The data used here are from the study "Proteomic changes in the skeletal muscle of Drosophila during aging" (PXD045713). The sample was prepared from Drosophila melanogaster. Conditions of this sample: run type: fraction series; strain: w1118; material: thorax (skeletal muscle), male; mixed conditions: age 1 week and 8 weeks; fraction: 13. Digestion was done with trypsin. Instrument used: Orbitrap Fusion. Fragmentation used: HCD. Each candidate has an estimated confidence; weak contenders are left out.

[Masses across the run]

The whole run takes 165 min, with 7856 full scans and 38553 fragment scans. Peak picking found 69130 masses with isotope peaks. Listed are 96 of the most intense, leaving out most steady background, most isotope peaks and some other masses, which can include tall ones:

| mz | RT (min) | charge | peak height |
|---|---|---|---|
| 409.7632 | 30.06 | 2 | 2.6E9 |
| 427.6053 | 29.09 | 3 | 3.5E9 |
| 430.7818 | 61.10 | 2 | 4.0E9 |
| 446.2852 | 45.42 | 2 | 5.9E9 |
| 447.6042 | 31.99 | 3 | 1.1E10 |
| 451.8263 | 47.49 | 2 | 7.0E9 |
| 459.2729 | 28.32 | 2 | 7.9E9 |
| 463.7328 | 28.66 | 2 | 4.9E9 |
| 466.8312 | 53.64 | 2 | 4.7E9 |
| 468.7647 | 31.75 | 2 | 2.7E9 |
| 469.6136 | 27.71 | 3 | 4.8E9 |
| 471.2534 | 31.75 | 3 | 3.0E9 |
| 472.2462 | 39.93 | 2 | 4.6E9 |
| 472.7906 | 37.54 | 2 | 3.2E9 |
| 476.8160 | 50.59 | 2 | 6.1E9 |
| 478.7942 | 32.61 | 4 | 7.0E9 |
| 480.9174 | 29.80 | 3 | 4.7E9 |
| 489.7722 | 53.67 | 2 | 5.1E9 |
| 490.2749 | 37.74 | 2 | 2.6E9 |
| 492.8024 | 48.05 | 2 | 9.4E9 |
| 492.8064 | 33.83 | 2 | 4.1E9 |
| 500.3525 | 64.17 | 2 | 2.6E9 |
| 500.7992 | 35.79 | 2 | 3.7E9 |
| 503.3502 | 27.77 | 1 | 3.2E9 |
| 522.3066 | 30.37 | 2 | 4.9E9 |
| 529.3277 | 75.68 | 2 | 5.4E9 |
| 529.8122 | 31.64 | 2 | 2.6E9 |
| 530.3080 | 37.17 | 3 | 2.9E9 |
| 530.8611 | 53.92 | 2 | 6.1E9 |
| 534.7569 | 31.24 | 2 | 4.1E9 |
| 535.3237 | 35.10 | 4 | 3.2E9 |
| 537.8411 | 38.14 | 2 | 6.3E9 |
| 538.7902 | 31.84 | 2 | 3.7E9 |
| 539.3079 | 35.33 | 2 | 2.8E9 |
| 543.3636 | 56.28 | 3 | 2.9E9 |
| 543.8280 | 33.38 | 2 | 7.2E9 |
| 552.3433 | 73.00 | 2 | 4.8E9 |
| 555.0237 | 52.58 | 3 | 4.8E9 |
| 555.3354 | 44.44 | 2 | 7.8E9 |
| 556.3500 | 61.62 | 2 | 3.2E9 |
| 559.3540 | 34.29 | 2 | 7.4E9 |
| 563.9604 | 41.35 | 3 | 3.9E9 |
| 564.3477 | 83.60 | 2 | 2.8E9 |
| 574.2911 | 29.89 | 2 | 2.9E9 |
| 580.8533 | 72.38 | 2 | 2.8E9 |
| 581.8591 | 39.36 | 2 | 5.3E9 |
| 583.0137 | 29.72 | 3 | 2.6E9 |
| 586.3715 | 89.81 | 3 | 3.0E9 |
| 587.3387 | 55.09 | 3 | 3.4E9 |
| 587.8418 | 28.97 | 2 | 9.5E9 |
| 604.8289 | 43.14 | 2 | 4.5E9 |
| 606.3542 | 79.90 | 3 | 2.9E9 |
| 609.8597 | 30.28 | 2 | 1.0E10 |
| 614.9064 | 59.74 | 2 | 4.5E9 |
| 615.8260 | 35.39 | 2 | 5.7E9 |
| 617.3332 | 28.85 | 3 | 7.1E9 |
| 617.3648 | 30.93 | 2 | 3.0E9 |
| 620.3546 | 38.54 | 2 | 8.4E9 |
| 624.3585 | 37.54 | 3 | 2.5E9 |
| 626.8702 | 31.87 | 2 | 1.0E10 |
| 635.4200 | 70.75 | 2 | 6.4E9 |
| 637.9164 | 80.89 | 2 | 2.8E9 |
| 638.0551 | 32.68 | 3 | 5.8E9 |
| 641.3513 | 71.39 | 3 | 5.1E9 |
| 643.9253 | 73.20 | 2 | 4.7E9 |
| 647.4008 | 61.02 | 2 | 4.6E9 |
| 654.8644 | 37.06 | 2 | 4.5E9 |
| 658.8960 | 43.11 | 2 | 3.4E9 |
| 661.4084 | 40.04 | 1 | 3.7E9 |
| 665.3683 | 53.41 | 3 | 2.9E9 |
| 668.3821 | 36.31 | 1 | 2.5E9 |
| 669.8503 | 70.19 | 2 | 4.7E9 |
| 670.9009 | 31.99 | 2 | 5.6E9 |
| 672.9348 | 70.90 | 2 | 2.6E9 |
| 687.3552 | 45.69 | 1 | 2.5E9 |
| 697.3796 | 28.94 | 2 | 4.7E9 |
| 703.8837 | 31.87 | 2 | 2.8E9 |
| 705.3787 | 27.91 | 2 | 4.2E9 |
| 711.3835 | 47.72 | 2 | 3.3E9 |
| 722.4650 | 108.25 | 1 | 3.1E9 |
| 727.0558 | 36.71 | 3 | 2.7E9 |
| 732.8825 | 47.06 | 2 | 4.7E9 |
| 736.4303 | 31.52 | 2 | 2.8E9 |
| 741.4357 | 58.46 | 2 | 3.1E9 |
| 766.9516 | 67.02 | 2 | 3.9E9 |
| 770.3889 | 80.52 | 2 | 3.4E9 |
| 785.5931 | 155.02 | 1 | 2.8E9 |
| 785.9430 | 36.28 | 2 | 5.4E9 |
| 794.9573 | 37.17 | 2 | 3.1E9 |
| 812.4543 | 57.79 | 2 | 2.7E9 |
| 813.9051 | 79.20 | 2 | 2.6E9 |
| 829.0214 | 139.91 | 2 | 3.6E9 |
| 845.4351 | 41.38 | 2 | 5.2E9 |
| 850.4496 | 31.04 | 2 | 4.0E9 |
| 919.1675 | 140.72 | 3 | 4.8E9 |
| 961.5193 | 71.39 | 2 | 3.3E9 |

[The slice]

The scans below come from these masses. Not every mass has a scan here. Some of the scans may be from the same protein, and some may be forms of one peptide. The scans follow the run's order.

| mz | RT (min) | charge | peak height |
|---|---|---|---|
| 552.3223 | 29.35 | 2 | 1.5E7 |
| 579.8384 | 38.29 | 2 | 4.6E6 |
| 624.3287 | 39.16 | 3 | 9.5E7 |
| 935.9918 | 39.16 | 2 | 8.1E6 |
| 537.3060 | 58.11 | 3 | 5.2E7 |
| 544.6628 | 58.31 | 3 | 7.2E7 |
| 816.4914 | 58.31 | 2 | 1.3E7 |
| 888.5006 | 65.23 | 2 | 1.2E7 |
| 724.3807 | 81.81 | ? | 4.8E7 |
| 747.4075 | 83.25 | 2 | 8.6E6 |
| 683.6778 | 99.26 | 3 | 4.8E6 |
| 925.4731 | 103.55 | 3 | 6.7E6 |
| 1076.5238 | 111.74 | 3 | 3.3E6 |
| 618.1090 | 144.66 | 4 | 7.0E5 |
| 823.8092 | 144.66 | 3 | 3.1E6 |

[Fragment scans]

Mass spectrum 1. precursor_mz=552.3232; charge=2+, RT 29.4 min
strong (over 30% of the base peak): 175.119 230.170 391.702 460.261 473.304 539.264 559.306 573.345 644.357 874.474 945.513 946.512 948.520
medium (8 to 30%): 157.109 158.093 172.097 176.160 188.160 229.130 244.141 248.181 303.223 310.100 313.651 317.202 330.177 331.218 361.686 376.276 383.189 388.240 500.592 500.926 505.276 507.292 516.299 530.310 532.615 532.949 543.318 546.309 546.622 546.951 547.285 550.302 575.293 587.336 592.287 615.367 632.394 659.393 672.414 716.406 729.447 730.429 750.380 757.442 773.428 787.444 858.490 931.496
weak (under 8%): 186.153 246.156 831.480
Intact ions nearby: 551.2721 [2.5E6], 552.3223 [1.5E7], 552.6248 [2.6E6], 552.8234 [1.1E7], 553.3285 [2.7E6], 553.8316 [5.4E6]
Sequences that fit:
  [TMT6plex]-TGGAAGITAR - firm, 99%
Ions assigned: 157.109: y1-H2O, 158.093: y1-NH3, 175.119: y1, 229.130: y2-NH3, 230.170: cleaved tag, 246.156: y2, 303.223: a1, 330.177: y3-NH3, 331.218: b1, 388.240: b2, 516.299: b4, 543.318: precursor-H2O^2, 587.336: b5, 644.357: b6, 716.406: y8, 729.447: a7, 757.442: b7, 773.428: y9, 858.490: b8

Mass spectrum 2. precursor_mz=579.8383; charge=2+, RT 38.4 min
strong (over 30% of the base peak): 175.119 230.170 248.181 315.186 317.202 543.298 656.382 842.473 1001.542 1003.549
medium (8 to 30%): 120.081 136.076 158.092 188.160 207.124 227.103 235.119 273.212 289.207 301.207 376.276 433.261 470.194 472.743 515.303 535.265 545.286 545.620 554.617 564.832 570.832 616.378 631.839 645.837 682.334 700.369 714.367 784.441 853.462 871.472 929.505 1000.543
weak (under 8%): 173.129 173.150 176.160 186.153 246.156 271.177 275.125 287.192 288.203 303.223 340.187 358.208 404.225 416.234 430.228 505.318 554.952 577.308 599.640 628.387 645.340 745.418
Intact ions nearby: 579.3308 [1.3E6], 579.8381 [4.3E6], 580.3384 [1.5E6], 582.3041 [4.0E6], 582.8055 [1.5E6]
Sequences that fit:
  [TMT6plex]-SPELQSLR - firm, 99%
Ions assigned: 158.092: y1-NH3, 175.119: y1, 230.170: cleaved tag, 271.177: y2-NH3, 288.203: y2, 289.207: a1, 317.202: b1, 340.187: int. PEL, 358.208: y3-NH3, 515.303: a3, 543.298: b3, 570.832: precursor-H2O^2, 616.378: y5, 628.387: a4, 656.382: b4, 745.418: y6, 784.441: b5, 842.473: y7, 853.462: b6-H2O, 871.472: b6

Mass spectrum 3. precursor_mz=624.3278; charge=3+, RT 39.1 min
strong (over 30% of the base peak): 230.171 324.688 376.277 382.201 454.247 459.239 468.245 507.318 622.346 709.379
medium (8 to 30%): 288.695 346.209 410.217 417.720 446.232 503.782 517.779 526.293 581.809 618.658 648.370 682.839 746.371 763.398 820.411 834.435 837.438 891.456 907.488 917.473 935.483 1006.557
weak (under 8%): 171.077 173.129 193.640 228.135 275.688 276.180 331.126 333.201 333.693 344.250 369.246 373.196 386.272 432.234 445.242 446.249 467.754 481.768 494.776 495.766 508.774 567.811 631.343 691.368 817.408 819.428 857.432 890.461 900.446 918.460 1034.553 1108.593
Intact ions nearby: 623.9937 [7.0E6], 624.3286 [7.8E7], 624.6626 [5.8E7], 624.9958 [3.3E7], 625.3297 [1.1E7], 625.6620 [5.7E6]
Sequences that fit:
  [TMT6plex]-RFDDATVQSDMK[TMT6plex] - firm, 99%
Ions assigned: 193.640: b1^2, 228.135: int. VQ, 230.171: cleaved tag, 324.688: b3^2, 331.126: int. QSD, 373.196: b4-H2O^2, 376.277: y1, 382.201: b4^2, 386.272: b1, 410.217: y5-H2O^2, 417.720: b5^2, 459.239: b6-H2O^2, 468.245: b6^2, 507.318: y2, 508.774: b7-H2O^2, 517.779: b7^2, 581.809: b8^2, 618.658: precursor-NH3^3, 622.346: y3, 631.343: b3-NH3, 648.370: b3, 682.839: b10^2, 691.368: y4-H2O, 709.379: y4, 746.371: b4-NH3, 763.398: b4, 817.408: b5-NH3, 819.428: y5-H2O, 820.411: y5-NH3, 834.435: b5, 837.438: y5, 907.488: a6, 917.473: b6-H2O, 918.460: b6-NH3, 935.483: b6, 1006.557: a7, 1034.553: b7, 1108.593: y8

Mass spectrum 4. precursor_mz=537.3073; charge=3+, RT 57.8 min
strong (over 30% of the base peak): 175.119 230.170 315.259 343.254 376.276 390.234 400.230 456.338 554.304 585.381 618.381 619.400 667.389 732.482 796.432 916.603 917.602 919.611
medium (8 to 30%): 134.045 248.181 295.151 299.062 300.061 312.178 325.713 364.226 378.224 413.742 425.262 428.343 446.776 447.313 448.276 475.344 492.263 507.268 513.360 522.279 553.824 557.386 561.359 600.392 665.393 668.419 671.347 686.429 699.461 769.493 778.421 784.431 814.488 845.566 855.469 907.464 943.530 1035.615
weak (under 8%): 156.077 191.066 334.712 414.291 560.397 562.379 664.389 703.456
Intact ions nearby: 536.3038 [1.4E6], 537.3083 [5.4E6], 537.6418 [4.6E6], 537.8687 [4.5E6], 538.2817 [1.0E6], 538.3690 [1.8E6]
Sequences that fit:
  [TMT6plex]-ILETQEIEIHR - firm, 99%
Ions assigned: 175.119: y1, 230.170: cleaved tag, 295.151: y2-NH3, 312.178: y2, 315.259: a1, 343.254: b1, 425.262: y3, 428.343: a2, 456.338: b2, 554.304: y4, 557.386: a3, 585.381: b3, 667.389: y5, 668.419: b4-H2O, 686.429: b4, 778.421: y6-H2O, 796.432: y6, 814.488: b5, 907.464: y7-NH3, 943.530: b6

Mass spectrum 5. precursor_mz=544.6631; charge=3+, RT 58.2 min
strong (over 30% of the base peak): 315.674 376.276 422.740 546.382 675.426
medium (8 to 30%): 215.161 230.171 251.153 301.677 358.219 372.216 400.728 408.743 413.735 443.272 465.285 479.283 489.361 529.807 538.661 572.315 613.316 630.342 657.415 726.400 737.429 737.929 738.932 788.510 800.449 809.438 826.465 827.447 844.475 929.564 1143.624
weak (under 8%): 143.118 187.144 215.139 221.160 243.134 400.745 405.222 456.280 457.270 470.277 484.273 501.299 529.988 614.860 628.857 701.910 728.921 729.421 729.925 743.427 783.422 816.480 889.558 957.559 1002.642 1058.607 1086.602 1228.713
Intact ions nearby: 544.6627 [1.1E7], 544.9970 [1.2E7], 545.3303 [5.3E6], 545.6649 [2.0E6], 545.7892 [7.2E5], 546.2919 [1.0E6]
Sequences that fit:
  [TMT6plex]-RDELTLEGIK[TMT6plex] - firm, 99%
Ions assigned: 187.144: int. LT-CO, 215.139: int. LT, 230.171: cleaved tag, 243.134: int. EL, 251.153: b2^2, 315.674: b3^2, 372.216: b4^2, 376.276: y1, 413.735: b5-H2O^2, 422.740: b5^2, 457.270: int. ELTL, 470.277: b6-H2O^2, 479.283: b6^2, 484.273: b2-NH3, 489.361: y2, 501.299: b2, 538.661: precursor-H2O^3, 546.382: y3, 572.315: b8^2, 613.316: b3-NH3, 614.860: y9-H2O^2, 628.857: b9^2, 630.342: b3, 657.415: y4-H2O, 675.426: y4, 726.400: b4-NH3, 743.427: b4, 788.510: y5, 816.480: a5, 826.465: b5-H2O, 827.447: b5-NH3, 844.475: b5, 889.558: y6, 929.564: a6, 957.559: b6, 1002.642: y7, 1058.607: a7, 1086.602: b7, 1143.624: b8

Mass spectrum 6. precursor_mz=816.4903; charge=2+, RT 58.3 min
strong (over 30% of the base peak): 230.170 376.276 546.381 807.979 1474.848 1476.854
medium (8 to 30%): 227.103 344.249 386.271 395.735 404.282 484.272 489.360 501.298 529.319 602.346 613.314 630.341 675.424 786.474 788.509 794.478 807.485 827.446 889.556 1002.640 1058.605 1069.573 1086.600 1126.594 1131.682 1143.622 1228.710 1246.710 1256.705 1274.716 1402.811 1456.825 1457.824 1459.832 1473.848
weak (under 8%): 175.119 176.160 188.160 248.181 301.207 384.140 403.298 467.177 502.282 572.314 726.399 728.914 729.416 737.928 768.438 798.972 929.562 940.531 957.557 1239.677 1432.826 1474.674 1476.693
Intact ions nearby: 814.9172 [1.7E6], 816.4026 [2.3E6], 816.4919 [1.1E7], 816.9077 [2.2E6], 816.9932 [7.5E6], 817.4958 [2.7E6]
The same neutral mass as scan 5, at another charge and at about the same time. Recurring here: that scan's b8^2, y1, y2, y3, y4, y5, y6 and y7.
Sequences that fit:
  [TMT6plex]-RDELTLEGIK[TMT6plex] - firm, 99%
Ions assigned: 230.170: cleaved tag, 376.276: y1, 386.271: b1, 484.272: b2-NH3, 489.360: y2, 501.298: b2, 546.381: y3, 572.314: b8^2, 602.346: a3, 613.314: b3-NH3, 630.341: b3, 675.424: y4, 726.399: b4-NH3, 788.509: y5, 807.485: precursor-H2O^2, 807.979: precursor-NH3^2, 827.446: b5-NH3, 889.556: y6, 929.562: a6, 940.531: b6-NH3, 957.557: b6, 1002.640: y7, 1058.605: a7, 1069.573: b7-NH3, 1086.600: b7, 1126.594: b8-NH3, 1131.682: y8, 1143.622: b8, 1228.710: y9-H2O, 1239.677: b9-NH3, 1246.710: y9, 1256.705: b9

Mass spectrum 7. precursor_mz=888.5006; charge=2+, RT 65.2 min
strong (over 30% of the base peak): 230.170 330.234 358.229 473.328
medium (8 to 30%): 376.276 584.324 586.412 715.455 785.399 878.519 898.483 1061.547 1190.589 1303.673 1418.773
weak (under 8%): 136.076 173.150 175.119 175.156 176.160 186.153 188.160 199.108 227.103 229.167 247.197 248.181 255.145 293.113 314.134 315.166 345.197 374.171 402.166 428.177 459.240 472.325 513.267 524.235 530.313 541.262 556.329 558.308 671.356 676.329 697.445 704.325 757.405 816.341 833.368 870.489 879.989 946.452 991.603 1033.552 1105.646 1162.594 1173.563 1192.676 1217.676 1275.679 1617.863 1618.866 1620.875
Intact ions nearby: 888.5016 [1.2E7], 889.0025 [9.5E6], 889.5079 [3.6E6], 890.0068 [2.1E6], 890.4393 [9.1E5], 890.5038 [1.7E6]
Sequences that fit:
  [TMT6plex]-QPESNLYELPK[TMT6plex] - firm, 99%
Ions assigned: 136.076: immonium Y, 199.108: int. PE-CO, 227.103: int. PE, 230.170: cleaved tag, 293.113: int. YE, 314.134: int. PES, 315.166: int. SNL, 330.234: a1, 358.229: b1, 376.276: y1, 428.177: int. PESN, 473.328: y2, 541.262: int. PESNL, 556.329: a3, 584.324: b3, 586.412: y3, 671.356: b4, 697.445: y4-H2O, 704.325: int. PESNLY, 715.455: y4, 757.405: a5, 785.399: b5, 870.489: a6, 878.519: y5, 879.989: precursor-NH3^2, 898.483: b6, 991.603: y6, 1033.552: a7, 1061.547: b7, 1105.646: y7, 1162.594: a8, 1173.563: b8-NH3, 1190.589: b8, 1192.676: y8, 1275.679: a9, 1303.673: b9, 1418.773: y10

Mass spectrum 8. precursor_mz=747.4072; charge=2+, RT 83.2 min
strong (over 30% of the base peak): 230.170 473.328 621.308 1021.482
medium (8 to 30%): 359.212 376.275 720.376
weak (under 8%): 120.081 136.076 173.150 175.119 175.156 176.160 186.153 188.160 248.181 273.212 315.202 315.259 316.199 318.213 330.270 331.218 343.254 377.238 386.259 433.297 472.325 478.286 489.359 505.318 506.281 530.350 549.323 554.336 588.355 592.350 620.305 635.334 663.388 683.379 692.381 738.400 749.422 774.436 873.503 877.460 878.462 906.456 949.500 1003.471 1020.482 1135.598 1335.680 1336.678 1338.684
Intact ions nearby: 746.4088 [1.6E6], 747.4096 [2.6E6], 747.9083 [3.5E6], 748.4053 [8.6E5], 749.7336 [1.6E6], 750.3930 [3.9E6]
Sequences that fit:
  [TMT6plex]-EFDVWDPK[TMT6plex] - firm, 99%
Ions assigned: 120.081: immonium F, 230.170: cleaved tag, 331.218: a1, 359.212: b1, 376.275: y1, 473.328: y2, 478.286: a2, 506.281: b2, 588.355: y3, 621.308: b3, 692.381: a4, 720.376: b4, 738.400: precursor-H2O^2, 774.436: y4, 873.503: y5, 878.462: a5, 906.456: b5, 1003.471: b6-H2O, 1021.482: b6, 1135.598: y7

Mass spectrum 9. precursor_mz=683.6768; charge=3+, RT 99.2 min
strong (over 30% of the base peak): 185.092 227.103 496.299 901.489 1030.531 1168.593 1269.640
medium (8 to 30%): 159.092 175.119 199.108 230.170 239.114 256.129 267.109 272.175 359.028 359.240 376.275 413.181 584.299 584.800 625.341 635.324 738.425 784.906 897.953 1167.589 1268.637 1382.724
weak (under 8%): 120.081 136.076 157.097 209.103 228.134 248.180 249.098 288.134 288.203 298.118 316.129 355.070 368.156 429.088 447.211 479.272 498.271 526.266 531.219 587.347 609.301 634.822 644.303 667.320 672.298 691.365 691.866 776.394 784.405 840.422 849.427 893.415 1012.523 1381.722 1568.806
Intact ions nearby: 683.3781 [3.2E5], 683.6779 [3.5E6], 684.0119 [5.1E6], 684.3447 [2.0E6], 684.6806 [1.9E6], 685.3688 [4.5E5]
Sequences that fit:
  [Acetyl]-AAAPEWLTHEYIEHALR - firm, 99%
Ions assigned: 136.076: immonium Y, 157.097: a2, 159.092: immonium W, 175.119: y1, 185.092: b2, 199.108: int. PE-CO, 209.103: int. HA, 227.103: int. PE, 228.134: a3, 239.114: int. TH, 249.098: int. HE-H2O, 256.129: b3, 267.109: int. HE, 288.134: int. EW-CO, 288.203: y2, 298.118: int. EW-H2O, 316.129: int. EW, 359.240: y3, 368.156: int. THE, 413.181: int. PEW, 479.272: y4-NH3, 496.299: y4, 526.266: int. PEWL, 531.219: int. THEY, 584.299: y9^2, 584.800: y9^2 M+1, 625.341: y5, 634.822: y10^2, 635.324: y10^2 M+1, 691.365: y11^2, 691.866: y11^2 M+1, 738.425: y6, 784.405: y12^2, 901.489: y7, 1012.523: y8-H2O, 1030.531: y8, 1167.589: y9, 1168.593: y9 M+1, 1268.637: y10, 1269.640: y10 M+1, 1381.722: y11

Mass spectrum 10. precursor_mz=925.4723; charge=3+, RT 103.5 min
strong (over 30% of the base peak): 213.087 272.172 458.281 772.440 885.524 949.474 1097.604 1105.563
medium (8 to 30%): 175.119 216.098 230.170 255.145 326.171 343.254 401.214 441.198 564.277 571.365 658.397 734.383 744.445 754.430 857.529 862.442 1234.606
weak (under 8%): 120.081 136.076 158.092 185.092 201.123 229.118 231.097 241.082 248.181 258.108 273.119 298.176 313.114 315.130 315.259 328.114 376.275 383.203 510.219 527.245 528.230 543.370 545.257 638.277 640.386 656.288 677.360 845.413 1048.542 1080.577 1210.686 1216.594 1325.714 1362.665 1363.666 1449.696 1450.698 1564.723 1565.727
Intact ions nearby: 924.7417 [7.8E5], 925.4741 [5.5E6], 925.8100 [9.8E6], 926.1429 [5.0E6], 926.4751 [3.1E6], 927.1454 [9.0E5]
Sequences that fit:
  [TMT6plex]-IDLSNLPDIDSQEGVSQGIYEPR - firm, 99%
Ions assigned: 136.076: immonium Y, 158.092: y1-NH3, 175.119: y1, 185.092: int. PD-CO, 201.123: int. LS, 213.087: int. PD, 216.098: int. SQ, 229.118: int. DL, 230.170: cleaved tag, 255.145: y2-NH3, 258.108: int. QE, 272.172: y2, 273.119: int. SQG, 315.130: int. QEG, 315.259: a1, 326.171: int. LPD, 343.254: b1, 383.203: y3-H2O, 401.214: y3, 441.198: int. PDID, 458.281: b2, 528.230: int. PDIDS, 543.370: a3, 564.277: y4, 571.365: b3, 640.386: b4-H2O, 656.288: int. PDIDSQ, 658.397: b4, 677.360: y5, 734.383: y6, 744.445: a5, 754.430: b5-H2O, 772.440: b5, 845.413: y7-NH3, 857.529: a6, 862.442: y7, 885.524: b6, 949.474: y8, 1048.542: y9, 1080.577: b8-NH3, 1097.604: b8, 1105.563: y10, 1210.686: b9, 1234.606: y11, 1325.714: b10, 1362.665: y12, 1363.666: y12 M+1, 1449.696: y13, 1450.698: y13 M+1, 1564.723: y14, 1565.727: y14 M+1

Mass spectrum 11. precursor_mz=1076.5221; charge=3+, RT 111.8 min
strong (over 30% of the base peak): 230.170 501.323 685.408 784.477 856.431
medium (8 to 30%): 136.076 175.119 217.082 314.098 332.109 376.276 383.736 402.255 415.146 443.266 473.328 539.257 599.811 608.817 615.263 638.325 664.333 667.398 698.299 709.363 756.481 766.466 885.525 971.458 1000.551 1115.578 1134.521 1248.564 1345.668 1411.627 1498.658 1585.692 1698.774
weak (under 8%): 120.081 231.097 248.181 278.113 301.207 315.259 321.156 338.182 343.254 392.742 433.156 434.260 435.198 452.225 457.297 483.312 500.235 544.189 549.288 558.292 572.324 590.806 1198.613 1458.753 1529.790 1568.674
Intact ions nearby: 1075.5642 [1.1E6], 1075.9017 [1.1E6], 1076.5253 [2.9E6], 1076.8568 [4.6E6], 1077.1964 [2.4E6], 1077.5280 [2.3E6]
Sequences that fit:
  [TMT6plex]-ATVPSVTDDTELALSSYNYDFAVSNYR - firm, 99%
Ions assigned: 120.081: immonium F, 136.076: immonium Y, 175.119: y1, 217.082: int. TD, 230.170: cleaved tag, 231.097: int. TE, 278.113: int. YN, 301.207: b1, 314.098: int. TDD-H2O, 321.156: y2-NH3, 332.109: int. TDD, 338.182: y2, 402.255: b2, 433.156: int. TDDT, 435.198: y3-NH3, 452.225: y3, 473.328: a3, 483.312: b3-H2O, 500.235: int. PSVTD, 501.323: b3, 539.257: y4, 615.263: int. PSVTDD, 638.325: y5, 667.398: b5-H2O, 685.408: b5, 709.363: y6, 756.481: a6, 766.466: b6-H2O, 784.477: b6, 856.431: y7, 885.525: b7, 971.458: y8, 1000.551: b8, 1115.578: b9, 1134.521: y9, 1198.613: b10-H2O, 1248.564: y10, 1345.668: b11, 1411.627: y11, 1458.753: b12, 1498.658: y12, 1529.790: b13, 1568.674: y13-NH3, 1585.692: y13, 1698.774: y14

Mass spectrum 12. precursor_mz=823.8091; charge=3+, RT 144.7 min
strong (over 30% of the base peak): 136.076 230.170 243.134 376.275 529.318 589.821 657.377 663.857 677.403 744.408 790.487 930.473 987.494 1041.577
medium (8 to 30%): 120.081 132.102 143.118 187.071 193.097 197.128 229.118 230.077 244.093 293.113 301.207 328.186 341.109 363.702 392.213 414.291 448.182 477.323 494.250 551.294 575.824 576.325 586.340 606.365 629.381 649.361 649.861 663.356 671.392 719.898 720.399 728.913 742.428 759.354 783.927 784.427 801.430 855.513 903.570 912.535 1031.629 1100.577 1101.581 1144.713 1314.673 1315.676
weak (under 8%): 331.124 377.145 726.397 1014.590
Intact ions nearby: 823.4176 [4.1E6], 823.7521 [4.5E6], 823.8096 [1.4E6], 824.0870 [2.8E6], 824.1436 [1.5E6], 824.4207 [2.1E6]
Sequences that fit:
  [TMT6plex]-AQLEAIGEHFLQLLAETK[TMT6plex] - firm, 98%
Ions assigned: 120.081: immonium F, 230.170: cleaved tag, 301.207: b1, 376.275: y1, 477.323: y2, 589.821: b9^2, 606.365: y3, 663.356: b10^2, 663.857: b10^2 M+1, 671.392: b4, 677.403: y4, 719.898: b11^2, 720.399: b11^2 M+1, 742.428: b5, 783.927: b12^2, 784.427: b12^2 M+1, 790.487: y5, 855.513: b6, 903.570: y6, 912.535: b7, 1031.629: y7, 1041.577: b8, 1144.713: y8

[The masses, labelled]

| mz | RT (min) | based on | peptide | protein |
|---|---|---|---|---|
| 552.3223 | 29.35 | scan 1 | [TMT6plex]-TGGAAGITAR | THADA |
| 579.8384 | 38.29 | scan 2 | [TMT6plex]-SPELQSLR | unc-13 |
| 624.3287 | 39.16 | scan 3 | [TMT6plex]-RFDDATVQSDMK[TMT6plex] | Hsc70-1 |
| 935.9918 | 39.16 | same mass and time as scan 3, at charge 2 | [TMT6plex]-RFDDATVQSDMK[TMT6plex] | Hsc70-1 |
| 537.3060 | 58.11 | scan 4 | [TMT6plex]-ILETQEIEIHR | unc-13 |
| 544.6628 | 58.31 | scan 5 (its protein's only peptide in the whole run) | [TMT6plex]-RDELTLEGIK[TMT6plex] | CG7483 (rests on one peptide) |
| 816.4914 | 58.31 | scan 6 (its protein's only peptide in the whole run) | [TMT6plex]-RDELTLEGIK[TMT6plex] | CG7483 (rests on one peptide) |
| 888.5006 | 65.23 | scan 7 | [TMT6plex]-QPESNLYELPK[TMT6plex] | Gamma-glutamylcyclotransferase (Q9VVP9) |
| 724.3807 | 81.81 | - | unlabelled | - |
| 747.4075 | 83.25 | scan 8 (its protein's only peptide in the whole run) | [TMT6plex]-EFDVWDPK[TMT6plex] | Alg10 (rests on one peptide) |
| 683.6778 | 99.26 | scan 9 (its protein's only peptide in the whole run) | [Acetyl]-AAAPEWLTHEYIEHALR | LP23833p (Q9VBT6) (rests on one peptide) |
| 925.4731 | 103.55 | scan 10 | [TMT6plex]-IDLSNLPDIDSQEGVSQGIYEPR | Gamma-glutamylcyclotransferase (Q9VVP9) |
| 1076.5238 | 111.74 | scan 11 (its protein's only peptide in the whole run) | [TMT6plex]-ATVPSVTDDTELALSSYNYDFAVSNYR | Smyd4-4 (rests on one peptide) |
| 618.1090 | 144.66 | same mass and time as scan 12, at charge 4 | [TMT6plex]-AQLEAIGEHFLQLLAETK[TMT6plex] | THADA |
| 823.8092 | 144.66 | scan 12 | [TMT6plex]-AQLEAIGEHFLQLLAETK[TMT6plex] | THADA |

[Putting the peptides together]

- Scans 1 and 12: 2 peptides of tRNA (32-2'-O)-methyltransferase regulator THADA (THADA, Q9VWB9). These scans cover residues 946-963 and 1062-1071 of its 1746 residues.
- Scans 2 and 4: 2 peptides of Unc-13, isoform E (unc-13, H9XVP2). These scans cover residues 758-768 and 2972-2979 of its 3186 residues.
- Scans 7 and 10: 2 peptides of Gamma-glutamylcyclotransferase (Dmel\CG4306, Q9VVP9). These scans cover residues 107-129 and 152-162 of its 220 residues.